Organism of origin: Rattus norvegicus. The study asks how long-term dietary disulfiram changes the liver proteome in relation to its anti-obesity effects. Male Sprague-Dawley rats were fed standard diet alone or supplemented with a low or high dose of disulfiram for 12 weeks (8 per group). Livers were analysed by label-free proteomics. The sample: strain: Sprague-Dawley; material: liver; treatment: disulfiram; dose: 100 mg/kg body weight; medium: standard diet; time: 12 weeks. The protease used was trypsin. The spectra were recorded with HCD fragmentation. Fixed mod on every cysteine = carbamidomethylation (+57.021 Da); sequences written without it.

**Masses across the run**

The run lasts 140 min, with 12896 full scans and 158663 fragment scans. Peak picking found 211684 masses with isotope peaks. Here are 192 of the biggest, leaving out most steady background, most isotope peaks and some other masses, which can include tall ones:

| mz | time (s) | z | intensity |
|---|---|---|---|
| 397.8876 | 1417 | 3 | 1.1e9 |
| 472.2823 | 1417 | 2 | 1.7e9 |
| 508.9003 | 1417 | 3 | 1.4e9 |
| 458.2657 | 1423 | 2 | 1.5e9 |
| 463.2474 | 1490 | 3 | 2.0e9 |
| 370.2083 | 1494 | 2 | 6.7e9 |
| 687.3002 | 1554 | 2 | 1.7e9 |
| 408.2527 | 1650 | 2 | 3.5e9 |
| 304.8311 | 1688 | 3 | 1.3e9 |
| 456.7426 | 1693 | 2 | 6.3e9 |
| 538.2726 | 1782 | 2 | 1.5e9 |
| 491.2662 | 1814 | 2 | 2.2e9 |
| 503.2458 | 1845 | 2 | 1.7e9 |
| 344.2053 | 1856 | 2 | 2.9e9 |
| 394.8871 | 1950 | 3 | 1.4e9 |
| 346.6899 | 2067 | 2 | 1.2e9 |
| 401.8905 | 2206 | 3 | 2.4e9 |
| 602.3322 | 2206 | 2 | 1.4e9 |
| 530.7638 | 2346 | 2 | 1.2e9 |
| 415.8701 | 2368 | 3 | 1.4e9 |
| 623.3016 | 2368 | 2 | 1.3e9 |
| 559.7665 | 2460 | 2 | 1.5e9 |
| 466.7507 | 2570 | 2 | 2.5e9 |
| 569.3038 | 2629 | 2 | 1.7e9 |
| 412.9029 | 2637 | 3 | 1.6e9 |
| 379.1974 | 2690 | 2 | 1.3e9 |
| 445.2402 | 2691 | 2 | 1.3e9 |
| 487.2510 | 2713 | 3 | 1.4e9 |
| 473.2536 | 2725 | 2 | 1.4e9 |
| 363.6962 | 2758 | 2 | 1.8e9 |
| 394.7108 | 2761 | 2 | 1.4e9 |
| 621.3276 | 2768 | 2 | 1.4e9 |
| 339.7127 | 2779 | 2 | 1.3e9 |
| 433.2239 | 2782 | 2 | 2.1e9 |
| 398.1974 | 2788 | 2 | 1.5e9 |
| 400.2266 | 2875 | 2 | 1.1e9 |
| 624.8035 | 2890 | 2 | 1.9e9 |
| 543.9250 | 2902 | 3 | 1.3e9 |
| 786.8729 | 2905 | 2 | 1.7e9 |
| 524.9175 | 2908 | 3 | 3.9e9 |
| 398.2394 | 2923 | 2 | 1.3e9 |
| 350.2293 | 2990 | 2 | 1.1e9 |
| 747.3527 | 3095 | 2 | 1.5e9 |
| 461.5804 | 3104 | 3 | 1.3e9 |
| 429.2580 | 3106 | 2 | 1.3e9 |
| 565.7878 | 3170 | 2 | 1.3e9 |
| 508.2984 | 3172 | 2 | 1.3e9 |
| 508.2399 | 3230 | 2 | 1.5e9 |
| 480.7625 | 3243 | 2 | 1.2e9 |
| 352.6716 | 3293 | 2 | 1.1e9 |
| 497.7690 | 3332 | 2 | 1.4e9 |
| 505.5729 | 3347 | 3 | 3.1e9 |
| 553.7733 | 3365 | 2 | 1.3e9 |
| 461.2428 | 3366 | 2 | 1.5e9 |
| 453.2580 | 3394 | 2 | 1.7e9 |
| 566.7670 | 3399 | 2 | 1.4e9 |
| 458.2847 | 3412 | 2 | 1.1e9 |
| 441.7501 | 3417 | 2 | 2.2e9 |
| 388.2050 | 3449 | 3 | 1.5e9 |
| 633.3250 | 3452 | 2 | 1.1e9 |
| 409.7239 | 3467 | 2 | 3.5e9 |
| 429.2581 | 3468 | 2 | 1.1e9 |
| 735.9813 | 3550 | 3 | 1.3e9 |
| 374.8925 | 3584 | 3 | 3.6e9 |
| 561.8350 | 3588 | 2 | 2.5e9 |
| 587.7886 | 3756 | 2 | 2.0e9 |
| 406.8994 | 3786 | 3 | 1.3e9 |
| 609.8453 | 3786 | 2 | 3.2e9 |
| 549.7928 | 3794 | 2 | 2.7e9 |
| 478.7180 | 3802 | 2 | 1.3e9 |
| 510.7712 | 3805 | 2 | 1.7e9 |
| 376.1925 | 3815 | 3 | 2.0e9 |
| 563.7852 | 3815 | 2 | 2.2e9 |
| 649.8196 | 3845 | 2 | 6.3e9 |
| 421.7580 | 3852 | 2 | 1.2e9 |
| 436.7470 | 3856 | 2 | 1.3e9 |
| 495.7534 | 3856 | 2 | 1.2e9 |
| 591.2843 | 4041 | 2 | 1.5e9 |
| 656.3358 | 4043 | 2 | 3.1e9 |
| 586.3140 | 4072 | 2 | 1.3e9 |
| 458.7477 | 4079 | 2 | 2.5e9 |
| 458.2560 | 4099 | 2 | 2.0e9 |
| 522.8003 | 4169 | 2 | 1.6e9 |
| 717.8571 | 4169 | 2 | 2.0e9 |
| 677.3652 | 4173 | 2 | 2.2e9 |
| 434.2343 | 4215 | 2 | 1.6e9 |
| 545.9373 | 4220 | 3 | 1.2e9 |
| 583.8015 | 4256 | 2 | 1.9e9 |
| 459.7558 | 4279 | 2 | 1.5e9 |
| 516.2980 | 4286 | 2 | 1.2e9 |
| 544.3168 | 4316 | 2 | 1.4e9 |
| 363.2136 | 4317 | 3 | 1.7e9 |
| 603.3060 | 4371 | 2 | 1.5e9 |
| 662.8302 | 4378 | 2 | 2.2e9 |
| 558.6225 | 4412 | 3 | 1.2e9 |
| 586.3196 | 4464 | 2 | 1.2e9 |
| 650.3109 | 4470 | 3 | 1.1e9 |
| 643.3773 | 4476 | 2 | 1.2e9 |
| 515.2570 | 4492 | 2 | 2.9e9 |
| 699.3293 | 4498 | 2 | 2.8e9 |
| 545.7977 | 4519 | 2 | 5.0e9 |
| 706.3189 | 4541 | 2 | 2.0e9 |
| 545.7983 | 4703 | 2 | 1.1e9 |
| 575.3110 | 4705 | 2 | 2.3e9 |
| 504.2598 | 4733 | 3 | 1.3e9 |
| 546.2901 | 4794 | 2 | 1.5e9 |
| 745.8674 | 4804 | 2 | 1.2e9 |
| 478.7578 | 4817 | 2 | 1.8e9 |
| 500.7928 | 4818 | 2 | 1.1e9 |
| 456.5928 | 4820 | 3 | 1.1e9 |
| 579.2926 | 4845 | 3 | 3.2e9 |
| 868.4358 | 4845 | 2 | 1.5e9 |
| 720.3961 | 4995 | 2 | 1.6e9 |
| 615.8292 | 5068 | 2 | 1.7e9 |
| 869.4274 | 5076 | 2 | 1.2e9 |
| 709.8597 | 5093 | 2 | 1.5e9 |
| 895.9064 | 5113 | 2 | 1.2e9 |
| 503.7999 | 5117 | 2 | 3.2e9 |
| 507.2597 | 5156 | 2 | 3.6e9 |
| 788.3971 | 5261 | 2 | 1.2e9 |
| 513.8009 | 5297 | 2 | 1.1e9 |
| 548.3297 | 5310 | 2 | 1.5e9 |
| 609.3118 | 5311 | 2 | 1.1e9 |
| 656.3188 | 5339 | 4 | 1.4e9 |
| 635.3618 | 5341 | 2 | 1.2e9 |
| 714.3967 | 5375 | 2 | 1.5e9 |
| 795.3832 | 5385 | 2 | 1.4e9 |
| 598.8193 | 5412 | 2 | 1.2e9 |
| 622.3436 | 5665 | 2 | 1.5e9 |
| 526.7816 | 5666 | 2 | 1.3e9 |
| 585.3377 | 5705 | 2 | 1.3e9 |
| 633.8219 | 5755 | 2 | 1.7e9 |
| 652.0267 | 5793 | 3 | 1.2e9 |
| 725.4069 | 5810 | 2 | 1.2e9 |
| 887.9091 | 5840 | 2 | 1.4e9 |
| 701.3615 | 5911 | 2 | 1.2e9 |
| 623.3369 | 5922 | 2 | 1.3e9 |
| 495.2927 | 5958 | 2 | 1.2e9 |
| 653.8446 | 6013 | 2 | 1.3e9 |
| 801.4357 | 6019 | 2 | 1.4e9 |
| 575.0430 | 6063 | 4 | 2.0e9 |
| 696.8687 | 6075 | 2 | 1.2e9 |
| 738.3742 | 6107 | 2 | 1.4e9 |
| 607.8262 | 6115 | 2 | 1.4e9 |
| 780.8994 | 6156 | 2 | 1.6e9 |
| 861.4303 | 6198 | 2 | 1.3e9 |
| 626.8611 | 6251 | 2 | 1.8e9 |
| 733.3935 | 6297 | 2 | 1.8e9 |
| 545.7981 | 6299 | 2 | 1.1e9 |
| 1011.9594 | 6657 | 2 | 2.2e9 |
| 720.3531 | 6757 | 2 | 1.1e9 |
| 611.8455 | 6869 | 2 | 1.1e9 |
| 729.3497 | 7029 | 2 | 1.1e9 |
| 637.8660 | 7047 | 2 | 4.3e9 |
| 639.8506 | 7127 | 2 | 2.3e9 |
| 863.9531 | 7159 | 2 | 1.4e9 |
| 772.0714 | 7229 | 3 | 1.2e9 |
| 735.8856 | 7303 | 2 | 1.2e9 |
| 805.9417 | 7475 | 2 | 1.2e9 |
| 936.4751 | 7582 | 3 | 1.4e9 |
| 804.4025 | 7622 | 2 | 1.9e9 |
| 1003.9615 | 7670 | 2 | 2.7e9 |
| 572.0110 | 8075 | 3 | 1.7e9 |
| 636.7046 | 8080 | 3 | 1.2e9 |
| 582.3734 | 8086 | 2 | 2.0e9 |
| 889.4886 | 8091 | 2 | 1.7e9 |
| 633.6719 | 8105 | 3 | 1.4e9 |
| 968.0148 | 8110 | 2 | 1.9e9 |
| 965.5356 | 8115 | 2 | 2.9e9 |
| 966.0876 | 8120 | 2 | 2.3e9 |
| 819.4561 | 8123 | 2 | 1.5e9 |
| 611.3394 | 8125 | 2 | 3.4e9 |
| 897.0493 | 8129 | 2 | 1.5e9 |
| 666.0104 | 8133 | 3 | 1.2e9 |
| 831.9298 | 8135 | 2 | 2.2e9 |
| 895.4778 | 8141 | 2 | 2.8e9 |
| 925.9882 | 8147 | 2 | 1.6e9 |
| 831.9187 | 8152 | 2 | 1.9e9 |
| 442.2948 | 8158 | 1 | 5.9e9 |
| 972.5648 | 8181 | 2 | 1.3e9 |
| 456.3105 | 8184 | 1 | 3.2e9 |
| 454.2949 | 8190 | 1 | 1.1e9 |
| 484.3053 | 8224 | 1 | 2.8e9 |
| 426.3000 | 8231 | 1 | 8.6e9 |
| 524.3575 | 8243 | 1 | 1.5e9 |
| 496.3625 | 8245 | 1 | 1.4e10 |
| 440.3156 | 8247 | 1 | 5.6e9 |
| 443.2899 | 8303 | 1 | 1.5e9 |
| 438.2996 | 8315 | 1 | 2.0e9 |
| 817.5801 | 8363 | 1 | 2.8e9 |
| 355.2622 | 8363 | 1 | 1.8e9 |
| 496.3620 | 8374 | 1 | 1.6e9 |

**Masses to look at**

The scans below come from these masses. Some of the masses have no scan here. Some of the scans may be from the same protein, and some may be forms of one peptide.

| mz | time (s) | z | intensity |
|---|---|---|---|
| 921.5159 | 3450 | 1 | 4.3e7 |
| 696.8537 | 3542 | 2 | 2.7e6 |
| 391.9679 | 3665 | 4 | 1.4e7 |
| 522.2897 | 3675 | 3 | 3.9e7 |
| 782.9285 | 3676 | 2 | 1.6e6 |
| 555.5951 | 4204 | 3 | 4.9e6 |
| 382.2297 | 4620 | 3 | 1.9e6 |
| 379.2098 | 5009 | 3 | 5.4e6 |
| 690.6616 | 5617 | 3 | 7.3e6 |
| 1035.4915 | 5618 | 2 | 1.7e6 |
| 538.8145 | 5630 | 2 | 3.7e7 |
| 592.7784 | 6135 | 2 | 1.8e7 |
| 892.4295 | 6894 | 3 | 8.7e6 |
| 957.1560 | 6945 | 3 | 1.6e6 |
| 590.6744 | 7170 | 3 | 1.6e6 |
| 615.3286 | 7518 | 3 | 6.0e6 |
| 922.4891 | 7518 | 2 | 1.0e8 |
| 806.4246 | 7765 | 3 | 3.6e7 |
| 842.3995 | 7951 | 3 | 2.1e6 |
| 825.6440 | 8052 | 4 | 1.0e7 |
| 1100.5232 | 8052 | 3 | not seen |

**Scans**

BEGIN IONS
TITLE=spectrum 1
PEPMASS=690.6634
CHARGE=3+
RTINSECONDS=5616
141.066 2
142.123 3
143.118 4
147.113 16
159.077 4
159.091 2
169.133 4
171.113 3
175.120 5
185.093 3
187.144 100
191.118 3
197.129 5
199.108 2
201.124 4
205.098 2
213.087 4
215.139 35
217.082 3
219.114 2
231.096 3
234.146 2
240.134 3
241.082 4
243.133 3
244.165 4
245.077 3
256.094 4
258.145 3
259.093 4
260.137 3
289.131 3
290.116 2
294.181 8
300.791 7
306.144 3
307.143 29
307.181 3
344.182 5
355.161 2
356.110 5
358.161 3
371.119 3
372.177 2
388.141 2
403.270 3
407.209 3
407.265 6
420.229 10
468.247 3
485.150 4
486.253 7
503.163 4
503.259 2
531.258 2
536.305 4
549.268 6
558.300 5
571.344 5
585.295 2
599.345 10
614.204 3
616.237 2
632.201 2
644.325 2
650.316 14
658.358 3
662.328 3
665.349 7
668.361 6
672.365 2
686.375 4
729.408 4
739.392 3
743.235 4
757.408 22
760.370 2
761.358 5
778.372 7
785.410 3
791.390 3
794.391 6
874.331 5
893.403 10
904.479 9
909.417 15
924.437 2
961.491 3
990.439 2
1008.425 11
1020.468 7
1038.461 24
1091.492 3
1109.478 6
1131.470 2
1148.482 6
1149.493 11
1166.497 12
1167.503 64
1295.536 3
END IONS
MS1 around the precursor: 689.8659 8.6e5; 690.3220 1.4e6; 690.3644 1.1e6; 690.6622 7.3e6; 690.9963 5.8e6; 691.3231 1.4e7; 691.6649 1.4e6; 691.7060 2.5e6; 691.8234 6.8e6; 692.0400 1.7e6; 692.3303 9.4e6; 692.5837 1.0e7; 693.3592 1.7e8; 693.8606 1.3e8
Assignments:
* 147.113 = y1
* 307.143 = y2
* 420.229 = y3
* 549.268 = y4
* 650.316 = y5
* 778.372 = y6
* 893.403 = y7
* 1008.425 = y8
* 1109.478 = y9
* 1166.497 = y10
* 258.145 = b2
* 486.253 = b4
* 599.345 = b5
* 686.375 = b6
* 757.408 = b7
* 904.479 = b8
* 961.491 = b9
* 761.358 = b14^2
* 289.131 = y2-H2O
* 290.116 = y2-NH3
* 531.258 = y4-H2O
* 760.370 = y6-H2O
* 1148.482 = y10-H2O
* 240.134 = b2-H2O
* 355.161 = b3-H2O
* 468.247 = b4-H2O
* 668.361 = b6-H2O
* 739.392 = b7-H2O
* 571.344 = a5
* 306.144 = int SAF
* 358.161 = int EDL
Peptide call: KEDLISAFGTDDQTEICK - almost certain
Likely also present: TLEEDEEELFK (2+), giving b2 215.139, y2 294.181, b3 344.182, y3 407.265, y4 536.305, y5 665.349, y6 794.391, y7 909.417, y8 1038.461, y9 1167.503

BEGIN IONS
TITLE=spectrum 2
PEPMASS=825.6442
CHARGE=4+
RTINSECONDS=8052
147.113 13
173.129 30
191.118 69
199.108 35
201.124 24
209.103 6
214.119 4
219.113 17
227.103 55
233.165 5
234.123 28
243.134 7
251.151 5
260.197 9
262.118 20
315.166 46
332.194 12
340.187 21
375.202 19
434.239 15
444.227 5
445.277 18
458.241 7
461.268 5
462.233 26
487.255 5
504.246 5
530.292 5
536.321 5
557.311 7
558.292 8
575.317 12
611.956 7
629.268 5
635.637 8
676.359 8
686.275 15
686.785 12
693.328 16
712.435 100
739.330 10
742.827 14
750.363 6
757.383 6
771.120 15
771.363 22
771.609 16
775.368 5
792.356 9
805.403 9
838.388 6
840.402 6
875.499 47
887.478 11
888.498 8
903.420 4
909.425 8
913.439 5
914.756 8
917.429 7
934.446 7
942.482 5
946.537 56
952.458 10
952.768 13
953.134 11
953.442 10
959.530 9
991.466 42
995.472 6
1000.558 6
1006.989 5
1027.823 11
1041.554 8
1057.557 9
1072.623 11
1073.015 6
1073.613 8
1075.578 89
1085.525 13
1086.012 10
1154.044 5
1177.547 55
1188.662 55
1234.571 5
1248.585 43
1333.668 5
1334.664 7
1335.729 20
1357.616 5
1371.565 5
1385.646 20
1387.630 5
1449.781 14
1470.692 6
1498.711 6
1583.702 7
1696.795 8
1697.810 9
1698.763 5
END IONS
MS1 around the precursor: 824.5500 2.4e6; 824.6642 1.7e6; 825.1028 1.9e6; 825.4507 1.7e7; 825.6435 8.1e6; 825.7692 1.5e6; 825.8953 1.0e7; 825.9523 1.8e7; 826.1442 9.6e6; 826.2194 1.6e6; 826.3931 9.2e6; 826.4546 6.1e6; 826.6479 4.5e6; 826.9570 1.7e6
Assignments:
* 147.113 = y1
* 260.197 = y2
* 461.268 = y4
* 575.317 = y5
* 676.359 = y6
* 805.403 = y7
* 934.446 = y8
* 991.466 = y9
* 1177.547 = y10
* 1248.585 = y11
* 1385.646 = y12
* 693.328 = y12^2
* 1498.711 = y13
* 1085.525 = y20^2
* 1154.044 = y21^2
* 914.756 = y24^3
* 952.458 = y25^3
* 995.472 = y26^3
* 1027.823 = y27^3
* 771.120 = y27^4
* 219.113 = b2
* 558.292 = b5
* 557.311 = y5-H2O
* 917.429 = y8-NH3
* 191.118 = a2
* 340.187 = int PEL
* 487.255 = int FPEL
Peptide call: AFPELFQCHGTADDLVLHAWGEETNSNLK - almost certain
Likely also present: TVNFLEAYPGILGQK (2+), giving b2 201.124, b3 315.166, y3 332.194, y4 445.277, b4 462.233, y7 712.435, y8 875.499, y9 946.537, y10 1075.578, y11 1188.662, y12 1335.729, y13 1449.781

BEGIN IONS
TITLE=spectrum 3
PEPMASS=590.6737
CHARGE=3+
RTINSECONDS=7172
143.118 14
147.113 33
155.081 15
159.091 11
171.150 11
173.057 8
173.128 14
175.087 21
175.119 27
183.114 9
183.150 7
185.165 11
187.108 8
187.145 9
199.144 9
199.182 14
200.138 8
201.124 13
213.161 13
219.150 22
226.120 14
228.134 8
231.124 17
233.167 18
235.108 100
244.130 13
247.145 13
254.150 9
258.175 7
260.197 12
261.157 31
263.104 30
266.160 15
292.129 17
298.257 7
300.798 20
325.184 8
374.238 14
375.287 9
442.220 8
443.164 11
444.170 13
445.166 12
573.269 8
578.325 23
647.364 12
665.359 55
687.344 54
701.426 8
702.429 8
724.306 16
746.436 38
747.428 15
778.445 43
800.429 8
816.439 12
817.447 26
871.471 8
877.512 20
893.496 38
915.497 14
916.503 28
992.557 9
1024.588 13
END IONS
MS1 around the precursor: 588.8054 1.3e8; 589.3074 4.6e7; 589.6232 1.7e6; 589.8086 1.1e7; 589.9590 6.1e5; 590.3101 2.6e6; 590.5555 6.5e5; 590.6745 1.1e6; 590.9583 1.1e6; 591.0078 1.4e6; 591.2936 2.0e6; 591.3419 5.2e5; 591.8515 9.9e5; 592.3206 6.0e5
Assignments:
* 147.113 = y1
* 261.157 = y2
* 374.238 = y3
* 578.325 = y5
* 665.359 = y6
* 778.445 = y7
* 877.512 = y8
* 1024.588 = y9
* 266.160 = b2
* 647.364 = b7
* 746.436 = b8
* 893.496 = b9
* 992.557 = b10
* 244.130 = y2-NH3
* 228.134 = int GVA
* 254.150 = int PGV
* 292.129 = int SGF
* 325.184 = int PGVA
Peptide call: KHPGVAGVFVLSGFLNK - almost certain

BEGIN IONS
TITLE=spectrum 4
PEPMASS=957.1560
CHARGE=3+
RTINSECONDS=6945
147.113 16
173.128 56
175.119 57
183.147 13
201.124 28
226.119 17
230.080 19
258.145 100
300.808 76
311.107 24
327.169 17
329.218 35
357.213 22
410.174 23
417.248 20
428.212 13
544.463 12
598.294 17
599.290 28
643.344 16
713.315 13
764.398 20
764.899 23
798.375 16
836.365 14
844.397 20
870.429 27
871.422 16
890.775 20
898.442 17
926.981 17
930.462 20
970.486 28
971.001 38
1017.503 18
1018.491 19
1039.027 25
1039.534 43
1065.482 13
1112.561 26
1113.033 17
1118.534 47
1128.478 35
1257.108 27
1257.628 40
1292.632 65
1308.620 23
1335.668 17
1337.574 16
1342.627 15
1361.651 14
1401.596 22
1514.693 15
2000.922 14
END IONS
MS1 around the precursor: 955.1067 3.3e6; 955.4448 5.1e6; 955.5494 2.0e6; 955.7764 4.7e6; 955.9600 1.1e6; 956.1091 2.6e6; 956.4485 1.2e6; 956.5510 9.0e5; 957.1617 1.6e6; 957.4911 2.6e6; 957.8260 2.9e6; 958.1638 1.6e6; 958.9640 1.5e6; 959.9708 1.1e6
Assignments:
* 175.119 = y1
* 417.248 = y3
* 643.344 = y5
* 764.398 = y12^2
* 870.429 = y14^2
* 926.981 = y15^2
* 970.486 = y16^2
* 1039.027 = y17^2
* 1112.561 = y18^2
* 1257.108 = y21^2
* 201.124 = b2
* 258.145 = b3
* 357.213 = b4
* 930.462 = b9
* 1017.503 = b10
* 871.422 = b16^2
* 173.128 = a2
* 329.218 = a4
* 764.899 = y12^2 isotope
* 1039.534 = y17^2 isotope
Peptide call: SLGVSTTFHSLPDVYHELSRPELER - almost certain

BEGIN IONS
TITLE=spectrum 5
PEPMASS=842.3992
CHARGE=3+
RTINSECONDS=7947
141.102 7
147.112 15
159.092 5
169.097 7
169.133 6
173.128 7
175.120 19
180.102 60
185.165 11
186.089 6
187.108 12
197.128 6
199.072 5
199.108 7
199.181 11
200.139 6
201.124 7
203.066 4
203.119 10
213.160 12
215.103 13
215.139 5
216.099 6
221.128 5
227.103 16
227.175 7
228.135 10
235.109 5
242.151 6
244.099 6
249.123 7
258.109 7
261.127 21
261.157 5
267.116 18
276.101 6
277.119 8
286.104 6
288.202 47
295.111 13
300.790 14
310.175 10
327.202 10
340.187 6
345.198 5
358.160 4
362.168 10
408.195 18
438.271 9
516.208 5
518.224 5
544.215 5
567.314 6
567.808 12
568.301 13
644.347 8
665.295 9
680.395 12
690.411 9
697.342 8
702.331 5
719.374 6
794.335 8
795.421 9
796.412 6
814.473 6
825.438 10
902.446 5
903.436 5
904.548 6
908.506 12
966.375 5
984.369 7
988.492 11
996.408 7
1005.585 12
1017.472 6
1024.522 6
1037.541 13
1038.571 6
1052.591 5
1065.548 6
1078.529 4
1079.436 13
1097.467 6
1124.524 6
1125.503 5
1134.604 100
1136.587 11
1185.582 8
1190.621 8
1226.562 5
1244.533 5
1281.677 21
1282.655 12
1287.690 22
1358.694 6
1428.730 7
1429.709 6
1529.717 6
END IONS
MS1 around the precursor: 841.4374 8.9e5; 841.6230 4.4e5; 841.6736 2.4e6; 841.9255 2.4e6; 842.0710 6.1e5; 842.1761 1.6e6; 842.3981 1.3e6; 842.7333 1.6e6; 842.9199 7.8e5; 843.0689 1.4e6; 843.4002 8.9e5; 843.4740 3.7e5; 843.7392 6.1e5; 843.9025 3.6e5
Assignments:
* 147.112 = y1
* 310.175 = y2
* 438.271 = y3
* 567.314 = y4
* 680.395 = y5
* 795.421 = y6
* 908.506 = y7
* 1037.541 = y8
* 1134.604 = y9
* 567.808 = y9^2
* 1281.677 = y10
* 1428.730 = y11
* 261.127 = b2
* 518.224 = b4
* 665.295 = b5
* 794.335 = b6
* 996.408 = b8
* 1244.533 = b10
* 1124.524 = y18-NH3^2
* 197.128 = b2-CH4SO
* 1079.436 = b9-H2O
* 340.187 = int PEI
* 358.160 = int EID
* 568.301 = int PEIDL
* 697.342 = int PEIDLE
Peptide call: IM[Oxidation]QEFESDTFFPEIDLEKYK - almost certain

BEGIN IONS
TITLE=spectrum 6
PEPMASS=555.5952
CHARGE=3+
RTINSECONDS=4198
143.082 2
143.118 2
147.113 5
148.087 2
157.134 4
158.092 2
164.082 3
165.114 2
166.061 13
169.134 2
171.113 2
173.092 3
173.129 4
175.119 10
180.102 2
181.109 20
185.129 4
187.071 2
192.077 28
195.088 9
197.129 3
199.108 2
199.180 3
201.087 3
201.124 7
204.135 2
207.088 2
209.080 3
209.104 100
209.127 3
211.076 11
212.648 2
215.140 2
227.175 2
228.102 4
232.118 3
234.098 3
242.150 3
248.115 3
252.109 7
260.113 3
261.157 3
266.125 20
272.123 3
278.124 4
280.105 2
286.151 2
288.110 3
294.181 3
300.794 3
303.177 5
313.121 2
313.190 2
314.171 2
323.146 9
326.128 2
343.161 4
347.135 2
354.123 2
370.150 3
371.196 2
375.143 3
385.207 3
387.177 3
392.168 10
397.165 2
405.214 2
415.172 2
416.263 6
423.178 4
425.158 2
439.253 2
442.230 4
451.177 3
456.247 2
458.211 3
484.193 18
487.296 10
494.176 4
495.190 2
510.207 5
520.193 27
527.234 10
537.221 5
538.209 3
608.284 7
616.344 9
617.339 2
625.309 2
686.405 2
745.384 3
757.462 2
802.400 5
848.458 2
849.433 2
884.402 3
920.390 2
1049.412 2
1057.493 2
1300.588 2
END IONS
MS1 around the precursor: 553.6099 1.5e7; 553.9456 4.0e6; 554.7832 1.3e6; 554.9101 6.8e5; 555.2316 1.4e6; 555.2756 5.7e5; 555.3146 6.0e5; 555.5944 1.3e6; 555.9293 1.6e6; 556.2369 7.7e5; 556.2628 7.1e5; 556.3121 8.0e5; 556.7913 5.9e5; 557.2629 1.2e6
Assignments: no assignments
Peptide call: not identified

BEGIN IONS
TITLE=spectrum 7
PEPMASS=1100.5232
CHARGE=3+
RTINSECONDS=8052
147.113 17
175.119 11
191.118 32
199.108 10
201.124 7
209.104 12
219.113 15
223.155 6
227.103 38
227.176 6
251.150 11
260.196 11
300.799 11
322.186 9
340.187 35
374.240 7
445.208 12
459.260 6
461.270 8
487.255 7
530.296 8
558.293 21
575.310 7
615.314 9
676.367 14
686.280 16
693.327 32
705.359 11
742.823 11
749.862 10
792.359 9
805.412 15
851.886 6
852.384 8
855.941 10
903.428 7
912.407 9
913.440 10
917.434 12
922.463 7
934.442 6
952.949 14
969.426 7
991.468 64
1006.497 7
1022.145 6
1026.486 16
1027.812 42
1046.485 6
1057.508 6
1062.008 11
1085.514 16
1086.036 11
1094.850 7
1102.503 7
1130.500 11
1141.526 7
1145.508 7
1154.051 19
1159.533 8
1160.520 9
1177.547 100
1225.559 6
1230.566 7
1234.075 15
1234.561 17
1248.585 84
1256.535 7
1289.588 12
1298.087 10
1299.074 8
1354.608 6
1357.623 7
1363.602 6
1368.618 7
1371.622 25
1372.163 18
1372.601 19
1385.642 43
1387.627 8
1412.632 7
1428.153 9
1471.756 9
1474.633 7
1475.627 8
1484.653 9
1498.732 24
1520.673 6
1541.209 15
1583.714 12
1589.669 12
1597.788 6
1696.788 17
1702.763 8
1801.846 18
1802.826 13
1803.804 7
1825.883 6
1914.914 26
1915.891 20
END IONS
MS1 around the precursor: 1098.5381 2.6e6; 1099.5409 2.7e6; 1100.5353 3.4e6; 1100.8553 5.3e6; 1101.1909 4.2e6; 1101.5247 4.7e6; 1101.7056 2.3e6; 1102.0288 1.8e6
The same neutral mass as scan 2, at another charge and at about the same time. Shared peaks include scan 2's y10, y11, y12, y12^2, y13, y20^2, y21^2 and y27^3.
Assignments:
* 147.113 = y1
* 260.196 = y2
* 374.240 = y3
* 461.270 = y4
* 575.310 = y5
* 676.367 = y6
* 805.412 = y7
* 934.442 = y8
* 991.468 = y9
* 1177.547 = y10
* 1248.585 = y11
* 1385.642 = y12
* 693.327 = y12^2
* 1498.732 = y13
* 749.862 = y13^2
* 1597.788 = y14
* 855.941 = y15^2
* 1825.883 = y16
* 913.440 = y16^2
* 1006.497 = y18^2
* 1085.514 = y20^2
* 1154.051 = y21^2
* 1234.075 = y22^2
* 1298.087 = y23^2
* 1371.622 = y24^2
* 1428.153 = y25^2
* 1541.209 = y27^2
* 1027.812 = y27^3
* 219.113 = b2
* 445.208 = b4
* 558.293 = b5
* 705.359 = b6
* 1130.500 = b9
* 1474.633 = b13
* 1589.669 = b14
* 1702.763 = b15
* 851.886 = b15^2
* 1801.846 = b16
* 1914.914 = b17
* 1026.486 = b18^2
* 1062.008 = b19^2
* 1520.673 = b27^2
* 917.434 = y8-NH3
* 1159.533 = y10-H2O
* 1160.520 = y10-NH3
* 1230.566 = y11-H2O
* 1368.618 = y12-NH3
* 1225.559 = y22-NH3^2
* 1289.588 = y23-NH3^2
* 1354.608 = b24-NH3^2
* 191.118 = a2
* 530.296 = a5
* 1094.850 = precursor-NH3^3
* 199.108 = int PE-CO
* 209.104 = int HA
* 223.155 = int LH-CO
* 227.103 = int PE
* 251.150 = int LH
* 322.186 = int LHA
* 340.187 = int PEL
* 487.255 = int FPEL
* 615.314 = int PELFQ
* 852.384 = b15^2 isotope
* 1475.627 = b13 isotope
Peptide call: AFPELFQCHGTADDLVLHAWGEETNSNLK - almost certain

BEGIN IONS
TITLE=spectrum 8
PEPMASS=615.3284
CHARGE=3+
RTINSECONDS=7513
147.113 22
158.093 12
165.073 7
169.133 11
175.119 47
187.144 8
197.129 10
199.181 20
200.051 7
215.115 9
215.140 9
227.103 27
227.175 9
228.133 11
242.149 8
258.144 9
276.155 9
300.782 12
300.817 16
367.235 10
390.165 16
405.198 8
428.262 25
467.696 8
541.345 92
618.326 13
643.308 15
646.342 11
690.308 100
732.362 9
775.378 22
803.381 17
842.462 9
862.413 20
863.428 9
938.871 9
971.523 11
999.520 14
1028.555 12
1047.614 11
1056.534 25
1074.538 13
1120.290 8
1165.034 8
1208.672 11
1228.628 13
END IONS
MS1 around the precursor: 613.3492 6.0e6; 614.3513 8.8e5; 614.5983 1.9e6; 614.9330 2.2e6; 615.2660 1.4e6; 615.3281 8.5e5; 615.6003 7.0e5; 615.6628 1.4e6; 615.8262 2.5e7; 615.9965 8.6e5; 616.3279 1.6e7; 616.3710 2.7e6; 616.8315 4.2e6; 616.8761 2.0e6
Assignments:
* 147.113 = y1
* 276.155 = y2
* 405.198 = y3
* 646.342 = y5
* 775.378 = y6
* 862.413 = y7
* 227.175 = b2
* 258.144 = y2-H2O
* 199.181 = a2
Peptide call: LLPEYPGVLSEIQEEK - almost certain

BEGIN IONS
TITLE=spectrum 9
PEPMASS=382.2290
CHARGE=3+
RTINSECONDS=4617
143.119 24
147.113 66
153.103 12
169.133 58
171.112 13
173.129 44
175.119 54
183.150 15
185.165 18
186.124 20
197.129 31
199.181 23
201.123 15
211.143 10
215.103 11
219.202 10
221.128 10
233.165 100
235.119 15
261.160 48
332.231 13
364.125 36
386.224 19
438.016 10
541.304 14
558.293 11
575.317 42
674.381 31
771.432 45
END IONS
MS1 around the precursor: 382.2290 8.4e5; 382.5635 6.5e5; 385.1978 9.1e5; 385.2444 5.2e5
Assignments:
* 147.113 = y1
* 332.231 = y3
* 575.317 = y5
* 674.381 = y6
* 771.432 = y7
* 386.224 = y7^2
* 261.160 = b2
* 558.293 = y5-NH3
* 233.165 = a2
* 169.133 = int PV-CO
* 183.150 = int LP-CO
* 186.124 = int GK
* 197.129 = int PV
* 211.143 = int LP
Peptide call: FLLPVNEGKK - almost certain

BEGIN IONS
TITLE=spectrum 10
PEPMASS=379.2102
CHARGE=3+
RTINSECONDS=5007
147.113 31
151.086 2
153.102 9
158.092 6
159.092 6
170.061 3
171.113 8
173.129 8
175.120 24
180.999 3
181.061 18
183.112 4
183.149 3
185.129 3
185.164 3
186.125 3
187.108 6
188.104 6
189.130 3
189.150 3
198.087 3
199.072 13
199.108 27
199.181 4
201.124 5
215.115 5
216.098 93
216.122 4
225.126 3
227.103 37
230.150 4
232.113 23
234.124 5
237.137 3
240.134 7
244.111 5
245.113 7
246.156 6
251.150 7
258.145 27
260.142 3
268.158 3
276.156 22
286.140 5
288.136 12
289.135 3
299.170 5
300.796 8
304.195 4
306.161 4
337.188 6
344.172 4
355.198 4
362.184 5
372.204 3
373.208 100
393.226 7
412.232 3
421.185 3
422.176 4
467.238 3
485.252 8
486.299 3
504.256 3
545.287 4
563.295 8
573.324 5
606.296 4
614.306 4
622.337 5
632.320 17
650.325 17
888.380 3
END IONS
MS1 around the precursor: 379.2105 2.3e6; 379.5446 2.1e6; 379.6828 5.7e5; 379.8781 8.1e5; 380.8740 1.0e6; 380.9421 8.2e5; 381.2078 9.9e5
Assignments:
* 147.113 = y1
* 276.156 = y2
* 373.208 = y3
* 187.108 = y3^2
* 573.324 = y5
* 230.150 = b2
* 563.295 = b4
* 650.325 = b5
* 258.145 = y2-H2O
* 355.198 = y3-H2O
* 545.287 = b4-H2O
* 632.320 = b5-H2O
* 622.337 = a5
* 421.185 = int WFS
* 159.092 = imm(W)
Peptide call: KTWFSIPEK - almost certain

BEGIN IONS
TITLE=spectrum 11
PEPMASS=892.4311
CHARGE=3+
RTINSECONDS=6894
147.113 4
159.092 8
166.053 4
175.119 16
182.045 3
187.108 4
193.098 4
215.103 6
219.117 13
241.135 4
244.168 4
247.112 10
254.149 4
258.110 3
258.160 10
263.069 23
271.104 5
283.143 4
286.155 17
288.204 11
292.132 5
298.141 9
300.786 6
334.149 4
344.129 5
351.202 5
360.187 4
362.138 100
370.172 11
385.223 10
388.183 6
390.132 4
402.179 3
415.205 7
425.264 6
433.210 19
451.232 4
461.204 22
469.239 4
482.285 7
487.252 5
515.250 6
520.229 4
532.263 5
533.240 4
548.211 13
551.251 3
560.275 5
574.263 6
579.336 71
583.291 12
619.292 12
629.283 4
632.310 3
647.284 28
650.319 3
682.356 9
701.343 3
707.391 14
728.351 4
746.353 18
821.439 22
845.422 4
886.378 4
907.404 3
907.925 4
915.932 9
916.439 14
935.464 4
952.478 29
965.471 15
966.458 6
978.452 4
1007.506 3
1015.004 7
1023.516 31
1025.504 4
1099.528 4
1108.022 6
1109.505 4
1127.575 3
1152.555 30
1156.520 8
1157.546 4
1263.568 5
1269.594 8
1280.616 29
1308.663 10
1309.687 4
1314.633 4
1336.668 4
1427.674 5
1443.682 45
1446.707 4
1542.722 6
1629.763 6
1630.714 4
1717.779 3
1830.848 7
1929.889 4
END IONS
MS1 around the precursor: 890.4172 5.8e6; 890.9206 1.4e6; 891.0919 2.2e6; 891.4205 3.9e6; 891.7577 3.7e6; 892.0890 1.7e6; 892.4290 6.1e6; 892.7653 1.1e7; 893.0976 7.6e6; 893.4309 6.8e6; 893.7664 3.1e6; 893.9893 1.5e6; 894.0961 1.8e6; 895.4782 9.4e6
Assignments:
* 175.119 = y1
* 288.204 = y2
* 425.264 = y3
* 482.285 = y4
* 579.336 = y5
* 707.391 = y6
* 821.439 = y7
* 952.478 = y8
* 1023.516 = y9
* 1152.555 = y10
* 1280.616 = y11
* 1443.682 = y12
* 1542.722 = y13
* 1629.763 = y14
* 1830.848 = y17
* 915.932 = y17^2
* 965.471 = y18^2
* 1015.004 = y19^2
* 1108.022 = y20^2
* 215.103 = b2
* 362.138 = b3
* 461.204 = b4
* 647.284 = b5
* 746.353 = b6
* 845.422 = b7
* 935.464 = y8-NH3
* 1263.568 = y11-NH3
* 632.310 = y11-NH3^2
* 907.404 = y17-NH3^2
* 1099.528 = y20-NH3^2
* 298.141 = b3-CH4SO
* 344.129 = b3-H2O
* 583.291 = b5-CH4SO
* 629.283 = b5-H2O
* 682.356 = b6-CH4SO
* 728.351 = b6-H2O
* 187.108 = a2
* 334.149 = a3
* 433.210 = a4
* 619.292 = a5
* 219.117 = int M[Oxidation]V-CO
* 247.112 = int M[Oxidation]V
* 258.110 = int QE
* 258.160 = int VW-CO
* 263.069 = int DM[Oxidation]
* 286.155 = int VW
* 292.132 = int YQ
* 385.223 = int VWV
* 532.263 = int M[Oxidation]VWV
* 159.092 = imm(W)
* 916.439 = y17^2 isotope
Peptide call: VDM[Oxidation]VWVVGGSSVYQEAMNQPGHLR - almost certain

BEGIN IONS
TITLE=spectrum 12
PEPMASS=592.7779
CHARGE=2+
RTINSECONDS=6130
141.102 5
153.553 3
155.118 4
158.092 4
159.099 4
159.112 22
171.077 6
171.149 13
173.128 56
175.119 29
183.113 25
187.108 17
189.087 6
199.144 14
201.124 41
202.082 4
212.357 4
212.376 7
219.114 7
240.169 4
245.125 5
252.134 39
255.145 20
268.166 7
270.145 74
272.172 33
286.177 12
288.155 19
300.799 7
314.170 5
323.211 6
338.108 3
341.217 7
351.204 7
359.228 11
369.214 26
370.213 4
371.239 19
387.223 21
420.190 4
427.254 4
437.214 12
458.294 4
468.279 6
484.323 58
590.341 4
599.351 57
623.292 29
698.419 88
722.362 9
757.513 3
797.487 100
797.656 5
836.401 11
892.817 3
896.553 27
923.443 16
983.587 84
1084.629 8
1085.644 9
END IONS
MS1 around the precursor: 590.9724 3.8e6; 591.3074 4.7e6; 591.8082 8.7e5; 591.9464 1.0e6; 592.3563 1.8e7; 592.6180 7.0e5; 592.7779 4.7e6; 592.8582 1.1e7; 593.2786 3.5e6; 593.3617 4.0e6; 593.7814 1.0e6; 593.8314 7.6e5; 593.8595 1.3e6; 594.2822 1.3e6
Assignments:
* 175.119 = y1
* 437.214 = y3
* 623.292 = y4
* 722.362 = y5
* 836.401 = y6
* 923.443 = y7
* 158.092 = y1-NH3
* 420.190 = y3-NH3
Peptide call: GGFSNVWFDR - highly likely
Likely also present: VTSVVVDIVPR (2+), giving b2 201.124, y2 272.172, b3 288.155, y3 371.239, b4 387.223, y4 484.323, y5 599.351, y6 698.419, y7 797.487, y8 896.553, y9 983.587, y10 1084.629

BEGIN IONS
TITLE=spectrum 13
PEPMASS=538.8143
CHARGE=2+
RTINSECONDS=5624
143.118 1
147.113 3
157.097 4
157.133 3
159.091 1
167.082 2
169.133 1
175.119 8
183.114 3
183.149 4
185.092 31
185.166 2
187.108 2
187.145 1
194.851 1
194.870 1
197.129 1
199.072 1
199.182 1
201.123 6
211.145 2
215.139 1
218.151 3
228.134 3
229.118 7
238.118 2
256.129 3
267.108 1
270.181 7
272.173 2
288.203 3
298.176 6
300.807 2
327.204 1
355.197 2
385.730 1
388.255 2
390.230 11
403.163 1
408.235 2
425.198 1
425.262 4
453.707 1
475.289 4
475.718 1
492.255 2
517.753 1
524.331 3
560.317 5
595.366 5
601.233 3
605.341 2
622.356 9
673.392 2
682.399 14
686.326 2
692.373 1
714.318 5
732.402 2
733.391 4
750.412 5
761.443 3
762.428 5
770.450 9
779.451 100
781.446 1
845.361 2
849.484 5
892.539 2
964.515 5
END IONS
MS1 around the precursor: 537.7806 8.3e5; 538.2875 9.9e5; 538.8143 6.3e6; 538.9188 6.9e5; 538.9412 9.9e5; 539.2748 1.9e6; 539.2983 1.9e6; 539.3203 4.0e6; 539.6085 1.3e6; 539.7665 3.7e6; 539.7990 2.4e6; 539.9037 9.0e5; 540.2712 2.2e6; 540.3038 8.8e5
Assignments:
* 175.119 = y1
* 288.203 = y2
* 425.262 = y3
* 524.331 = y4
* 595.366 = y5
* 682.399 = y6
* 779.451 = y7
* 390.230 = y7^2
* 892.539 = y8
* 185.092 = b2
* 298.176 = b3
* 408.235 = y3-NH3
* 761.443 = y7-H2O
* 762.428 = y7-NH3
* 167.082 = b2-H2O
* 157.097 = a2
* 270.181 = a3
* 183.149 = int LP-CO
* 211.145 = int LP
* 238.118 = int PSA-H2O
* 256.129 = int PSA
* 355.197 = int PSAV
* 492.255 = int PSAVH
* 605.341 = int PSAVHL
Peptide call: [Acetyl]-AALPSAVHLR - almost certain
Likely also present: LDVQFSGLAK (2+), giving y1 147.113, y2 218.151, b2 229.118, y4 388.255, y5 475.289, y6 622.356, y7 750.412, y8 849.484, y9 964.515

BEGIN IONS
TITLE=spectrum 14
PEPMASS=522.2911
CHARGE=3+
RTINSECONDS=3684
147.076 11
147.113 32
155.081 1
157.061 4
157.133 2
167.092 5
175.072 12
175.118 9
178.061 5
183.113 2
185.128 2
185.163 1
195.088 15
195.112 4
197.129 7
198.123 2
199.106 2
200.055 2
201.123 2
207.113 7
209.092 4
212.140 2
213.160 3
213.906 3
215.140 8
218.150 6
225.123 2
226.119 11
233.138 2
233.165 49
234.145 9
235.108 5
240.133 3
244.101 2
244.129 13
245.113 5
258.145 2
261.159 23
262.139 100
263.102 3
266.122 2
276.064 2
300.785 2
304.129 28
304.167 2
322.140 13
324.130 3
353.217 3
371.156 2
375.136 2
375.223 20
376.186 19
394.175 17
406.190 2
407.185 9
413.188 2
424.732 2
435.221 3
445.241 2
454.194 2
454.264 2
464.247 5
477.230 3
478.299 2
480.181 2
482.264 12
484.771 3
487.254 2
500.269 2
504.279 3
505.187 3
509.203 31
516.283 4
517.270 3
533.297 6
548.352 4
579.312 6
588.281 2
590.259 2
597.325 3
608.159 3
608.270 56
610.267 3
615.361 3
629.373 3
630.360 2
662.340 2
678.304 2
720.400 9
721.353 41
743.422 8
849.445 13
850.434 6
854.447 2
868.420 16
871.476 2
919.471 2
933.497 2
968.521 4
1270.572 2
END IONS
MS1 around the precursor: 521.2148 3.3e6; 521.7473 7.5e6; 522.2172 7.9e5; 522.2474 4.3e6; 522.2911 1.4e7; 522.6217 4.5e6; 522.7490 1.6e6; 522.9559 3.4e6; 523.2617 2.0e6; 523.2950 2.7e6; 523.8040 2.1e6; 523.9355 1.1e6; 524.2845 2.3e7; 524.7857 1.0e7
Assignments:
* 147.113 = y1
* 218.150 = y2
* 478.299 = y4
* 615.361 = y5
* 743.422 = y7
* 871.476 = y8
* 968.521 = y9
* 484.771 = y9^2
* 533.297 = y10^2
* 500.269 = b4
* 597.325 = b5
* 201.123 = y2-NH3
* 854.447 = y8-NH3
* 225.123 = b2-H2O
* 353.217 = b3-H2O
* 482.264 = b4-H2O
* 579.312 = b5-H2O
* 215.140 = a2
* 516.283 = precursor-H2O^3
Peptide call: ELKEPPQGAHFLAK - highly likely
Likely also present: SSFLVDCSK (2+), giving b2 175.072, y2 234.145, b3 322.140, y3 394.175, b4 435.221, y4 509.203, y5 608.270, y6 721.353, y7 868.420

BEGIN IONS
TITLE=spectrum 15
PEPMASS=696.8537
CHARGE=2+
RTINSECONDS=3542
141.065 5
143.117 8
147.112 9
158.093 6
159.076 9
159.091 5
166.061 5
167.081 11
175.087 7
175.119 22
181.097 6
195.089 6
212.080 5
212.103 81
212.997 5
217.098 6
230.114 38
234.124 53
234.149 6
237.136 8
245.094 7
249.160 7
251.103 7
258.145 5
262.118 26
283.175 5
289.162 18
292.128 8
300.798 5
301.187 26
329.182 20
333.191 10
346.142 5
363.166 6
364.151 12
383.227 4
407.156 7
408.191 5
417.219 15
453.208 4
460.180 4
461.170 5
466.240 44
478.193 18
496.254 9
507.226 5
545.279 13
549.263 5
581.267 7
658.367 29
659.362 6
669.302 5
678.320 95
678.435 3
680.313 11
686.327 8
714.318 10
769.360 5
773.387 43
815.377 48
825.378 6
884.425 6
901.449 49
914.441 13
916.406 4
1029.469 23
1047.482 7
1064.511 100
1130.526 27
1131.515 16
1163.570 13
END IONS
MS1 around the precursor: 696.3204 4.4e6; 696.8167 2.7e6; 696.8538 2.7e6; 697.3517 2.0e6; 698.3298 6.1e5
Assignments:
* 175.119 = y1
* 289.162 = y3
* 417.219 = y4
* 545.279 = y5
* 658.367 = y6
* 773.387 = y7
* 901.449 = y8
* 1064.511 = y9
* 1163.570 = y10
* 159.076 = b2
* 230.114 = b3
* 329.182 = b4
* 158.093 = y1-NH3
* 884.425 = y8-NH3
* 1047.482 = y9-NH3
* 141.065 = b2-H2O
* 212.103 = b3-H2O
* 301.187 = a4
* 258.145 = int SAV
* 292.128 = int YQ
* 407.156 = int YQD
Peptide call: ASAVYQDLQQGGR - highly likely
Likely also present: NFTDVHPDYGAR (2+), giving b2 262.118, b3 363.166, y4 466.240, b4 478.193, y5 581.267, y6 678.320, b6 714.318, y7 815.377, y8 914.441, y9 1029.469, y10 1130.526

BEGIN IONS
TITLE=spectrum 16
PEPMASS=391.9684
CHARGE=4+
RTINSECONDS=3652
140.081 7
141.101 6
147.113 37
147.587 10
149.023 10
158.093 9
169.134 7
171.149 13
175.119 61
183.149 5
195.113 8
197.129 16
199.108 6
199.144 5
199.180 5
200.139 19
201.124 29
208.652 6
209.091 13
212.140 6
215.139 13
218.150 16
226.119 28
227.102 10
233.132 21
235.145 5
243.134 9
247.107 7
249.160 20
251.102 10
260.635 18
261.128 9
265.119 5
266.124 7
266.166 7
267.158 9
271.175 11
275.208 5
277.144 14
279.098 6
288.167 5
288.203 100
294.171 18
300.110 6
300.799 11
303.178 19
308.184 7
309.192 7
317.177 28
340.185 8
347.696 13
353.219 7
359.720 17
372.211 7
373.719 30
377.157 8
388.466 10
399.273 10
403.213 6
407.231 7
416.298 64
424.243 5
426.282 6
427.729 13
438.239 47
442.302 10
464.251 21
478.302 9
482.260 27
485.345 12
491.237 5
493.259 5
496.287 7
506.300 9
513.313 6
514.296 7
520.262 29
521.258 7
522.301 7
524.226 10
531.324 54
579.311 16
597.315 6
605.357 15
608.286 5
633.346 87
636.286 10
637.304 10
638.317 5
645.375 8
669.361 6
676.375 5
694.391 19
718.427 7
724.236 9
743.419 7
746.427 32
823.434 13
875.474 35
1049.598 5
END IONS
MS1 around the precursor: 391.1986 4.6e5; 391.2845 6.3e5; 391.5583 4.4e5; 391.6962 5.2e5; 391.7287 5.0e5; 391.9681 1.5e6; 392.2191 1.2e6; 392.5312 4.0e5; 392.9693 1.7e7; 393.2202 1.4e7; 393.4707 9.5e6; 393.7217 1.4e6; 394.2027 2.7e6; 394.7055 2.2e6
Same neutral mass as scan 14, at another charge. The peaks in common include that scan's b5, y1, y2, y4 and y7.
Assignments:
* 147.113 = y1
* 218.150 = y2
* 478.302 = y4
* 308.184 = y5^2
* 743.419 = y7
* 372.211 = y7^2
* 243.134 = b2
* 597.315 = b5
* 347.696 = b6^2
* 200.139 = y2-H2O
* 201.124 = y2-NH3
* 427.729 = y8-NH3^2
* 353.219 = b3-H2O
* 482.260 = b4-H2O
* 579.311 = b5-H2O
* 403.213 = b7-NH3^2
* 215.139 = a2
Peptide call: ELKEPPQGAHFLAK - almost certain

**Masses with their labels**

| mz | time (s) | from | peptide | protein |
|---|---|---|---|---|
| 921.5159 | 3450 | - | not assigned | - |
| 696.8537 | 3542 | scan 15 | ASAVYQDLQQGGR | Lyplal1 |
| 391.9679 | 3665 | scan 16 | ELKEPPQGAHFLAK | Dhfr |
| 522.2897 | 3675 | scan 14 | ELKEPPQGAHFLAK | Dhfr |
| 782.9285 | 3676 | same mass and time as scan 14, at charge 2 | ELKEPPQGAHFLAK | Dhfr |
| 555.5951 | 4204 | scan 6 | not assigned | - |
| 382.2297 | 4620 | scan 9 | FLLPVNEGKK | Sbds |
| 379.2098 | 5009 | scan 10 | KTWFSIPEK | Dhfr |
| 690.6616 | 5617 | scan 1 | KEDLISAFGTDDQTEICK | Sbds |
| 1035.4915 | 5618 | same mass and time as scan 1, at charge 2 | KEDLISAFGTDDQTEICK | Sbds |
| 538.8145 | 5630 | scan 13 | [Acetyl]-AALPSAVHLR | Lyplal1 |
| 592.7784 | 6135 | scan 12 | GGFSNVWFDR | Lyplal1 |
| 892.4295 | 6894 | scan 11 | VDM[Oxidation]VWVVGGSSVYQEAMNQPGHLR | Dhfr |
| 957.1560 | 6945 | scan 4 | SLGVSTTFHSLPDVYHELSRPELER | Lyplal1 |
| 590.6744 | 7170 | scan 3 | KHPGVAGVFVLSGFLNK | Lyplal1 |
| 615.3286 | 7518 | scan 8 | LLPEYPGVLSEIQEEK | Dhfr |
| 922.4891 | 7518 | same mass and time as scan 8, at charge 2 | LLPEYPGVLSEIQEEK | Dhfr |
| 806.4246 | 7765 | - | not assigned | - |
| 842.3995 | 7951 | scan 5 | IM[Oxidation]QEFESDTFFPEIDLEKYK | Dhfr |
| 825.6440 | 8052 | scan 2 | AFPELFQCHGTADDLVLHAWGEETNSNLK | Lyplal1 |
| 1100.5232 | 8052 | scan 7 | AFPELFQCHGTADDLVLHAWGEETNSNLK | Lyplal1 |

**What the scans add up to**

- Scans 1 and 9: 2 peptides of Ribosome maturation protein SBDS (Sbds, Q5RK30). These scans cover residues 68-85 and 176-185 of its 250 residues.
- Scans 2, 3, 4, 7, 12, 13 and 15: 6 peptides of palmitoyl-protein hydrolase (Lyplal1, D3ZFS7). These scans cover residues 2-11, 81-90 and 147-230 of its 244 residues.
- Scans 5, 8, 10, 11, 14 and 16: 5 peptides of Dihydrofolate reductase (Dhfr, Q920D2). These scans cover residues 56-64, 79-92, 110-133 and 139-174 of its 187 residues.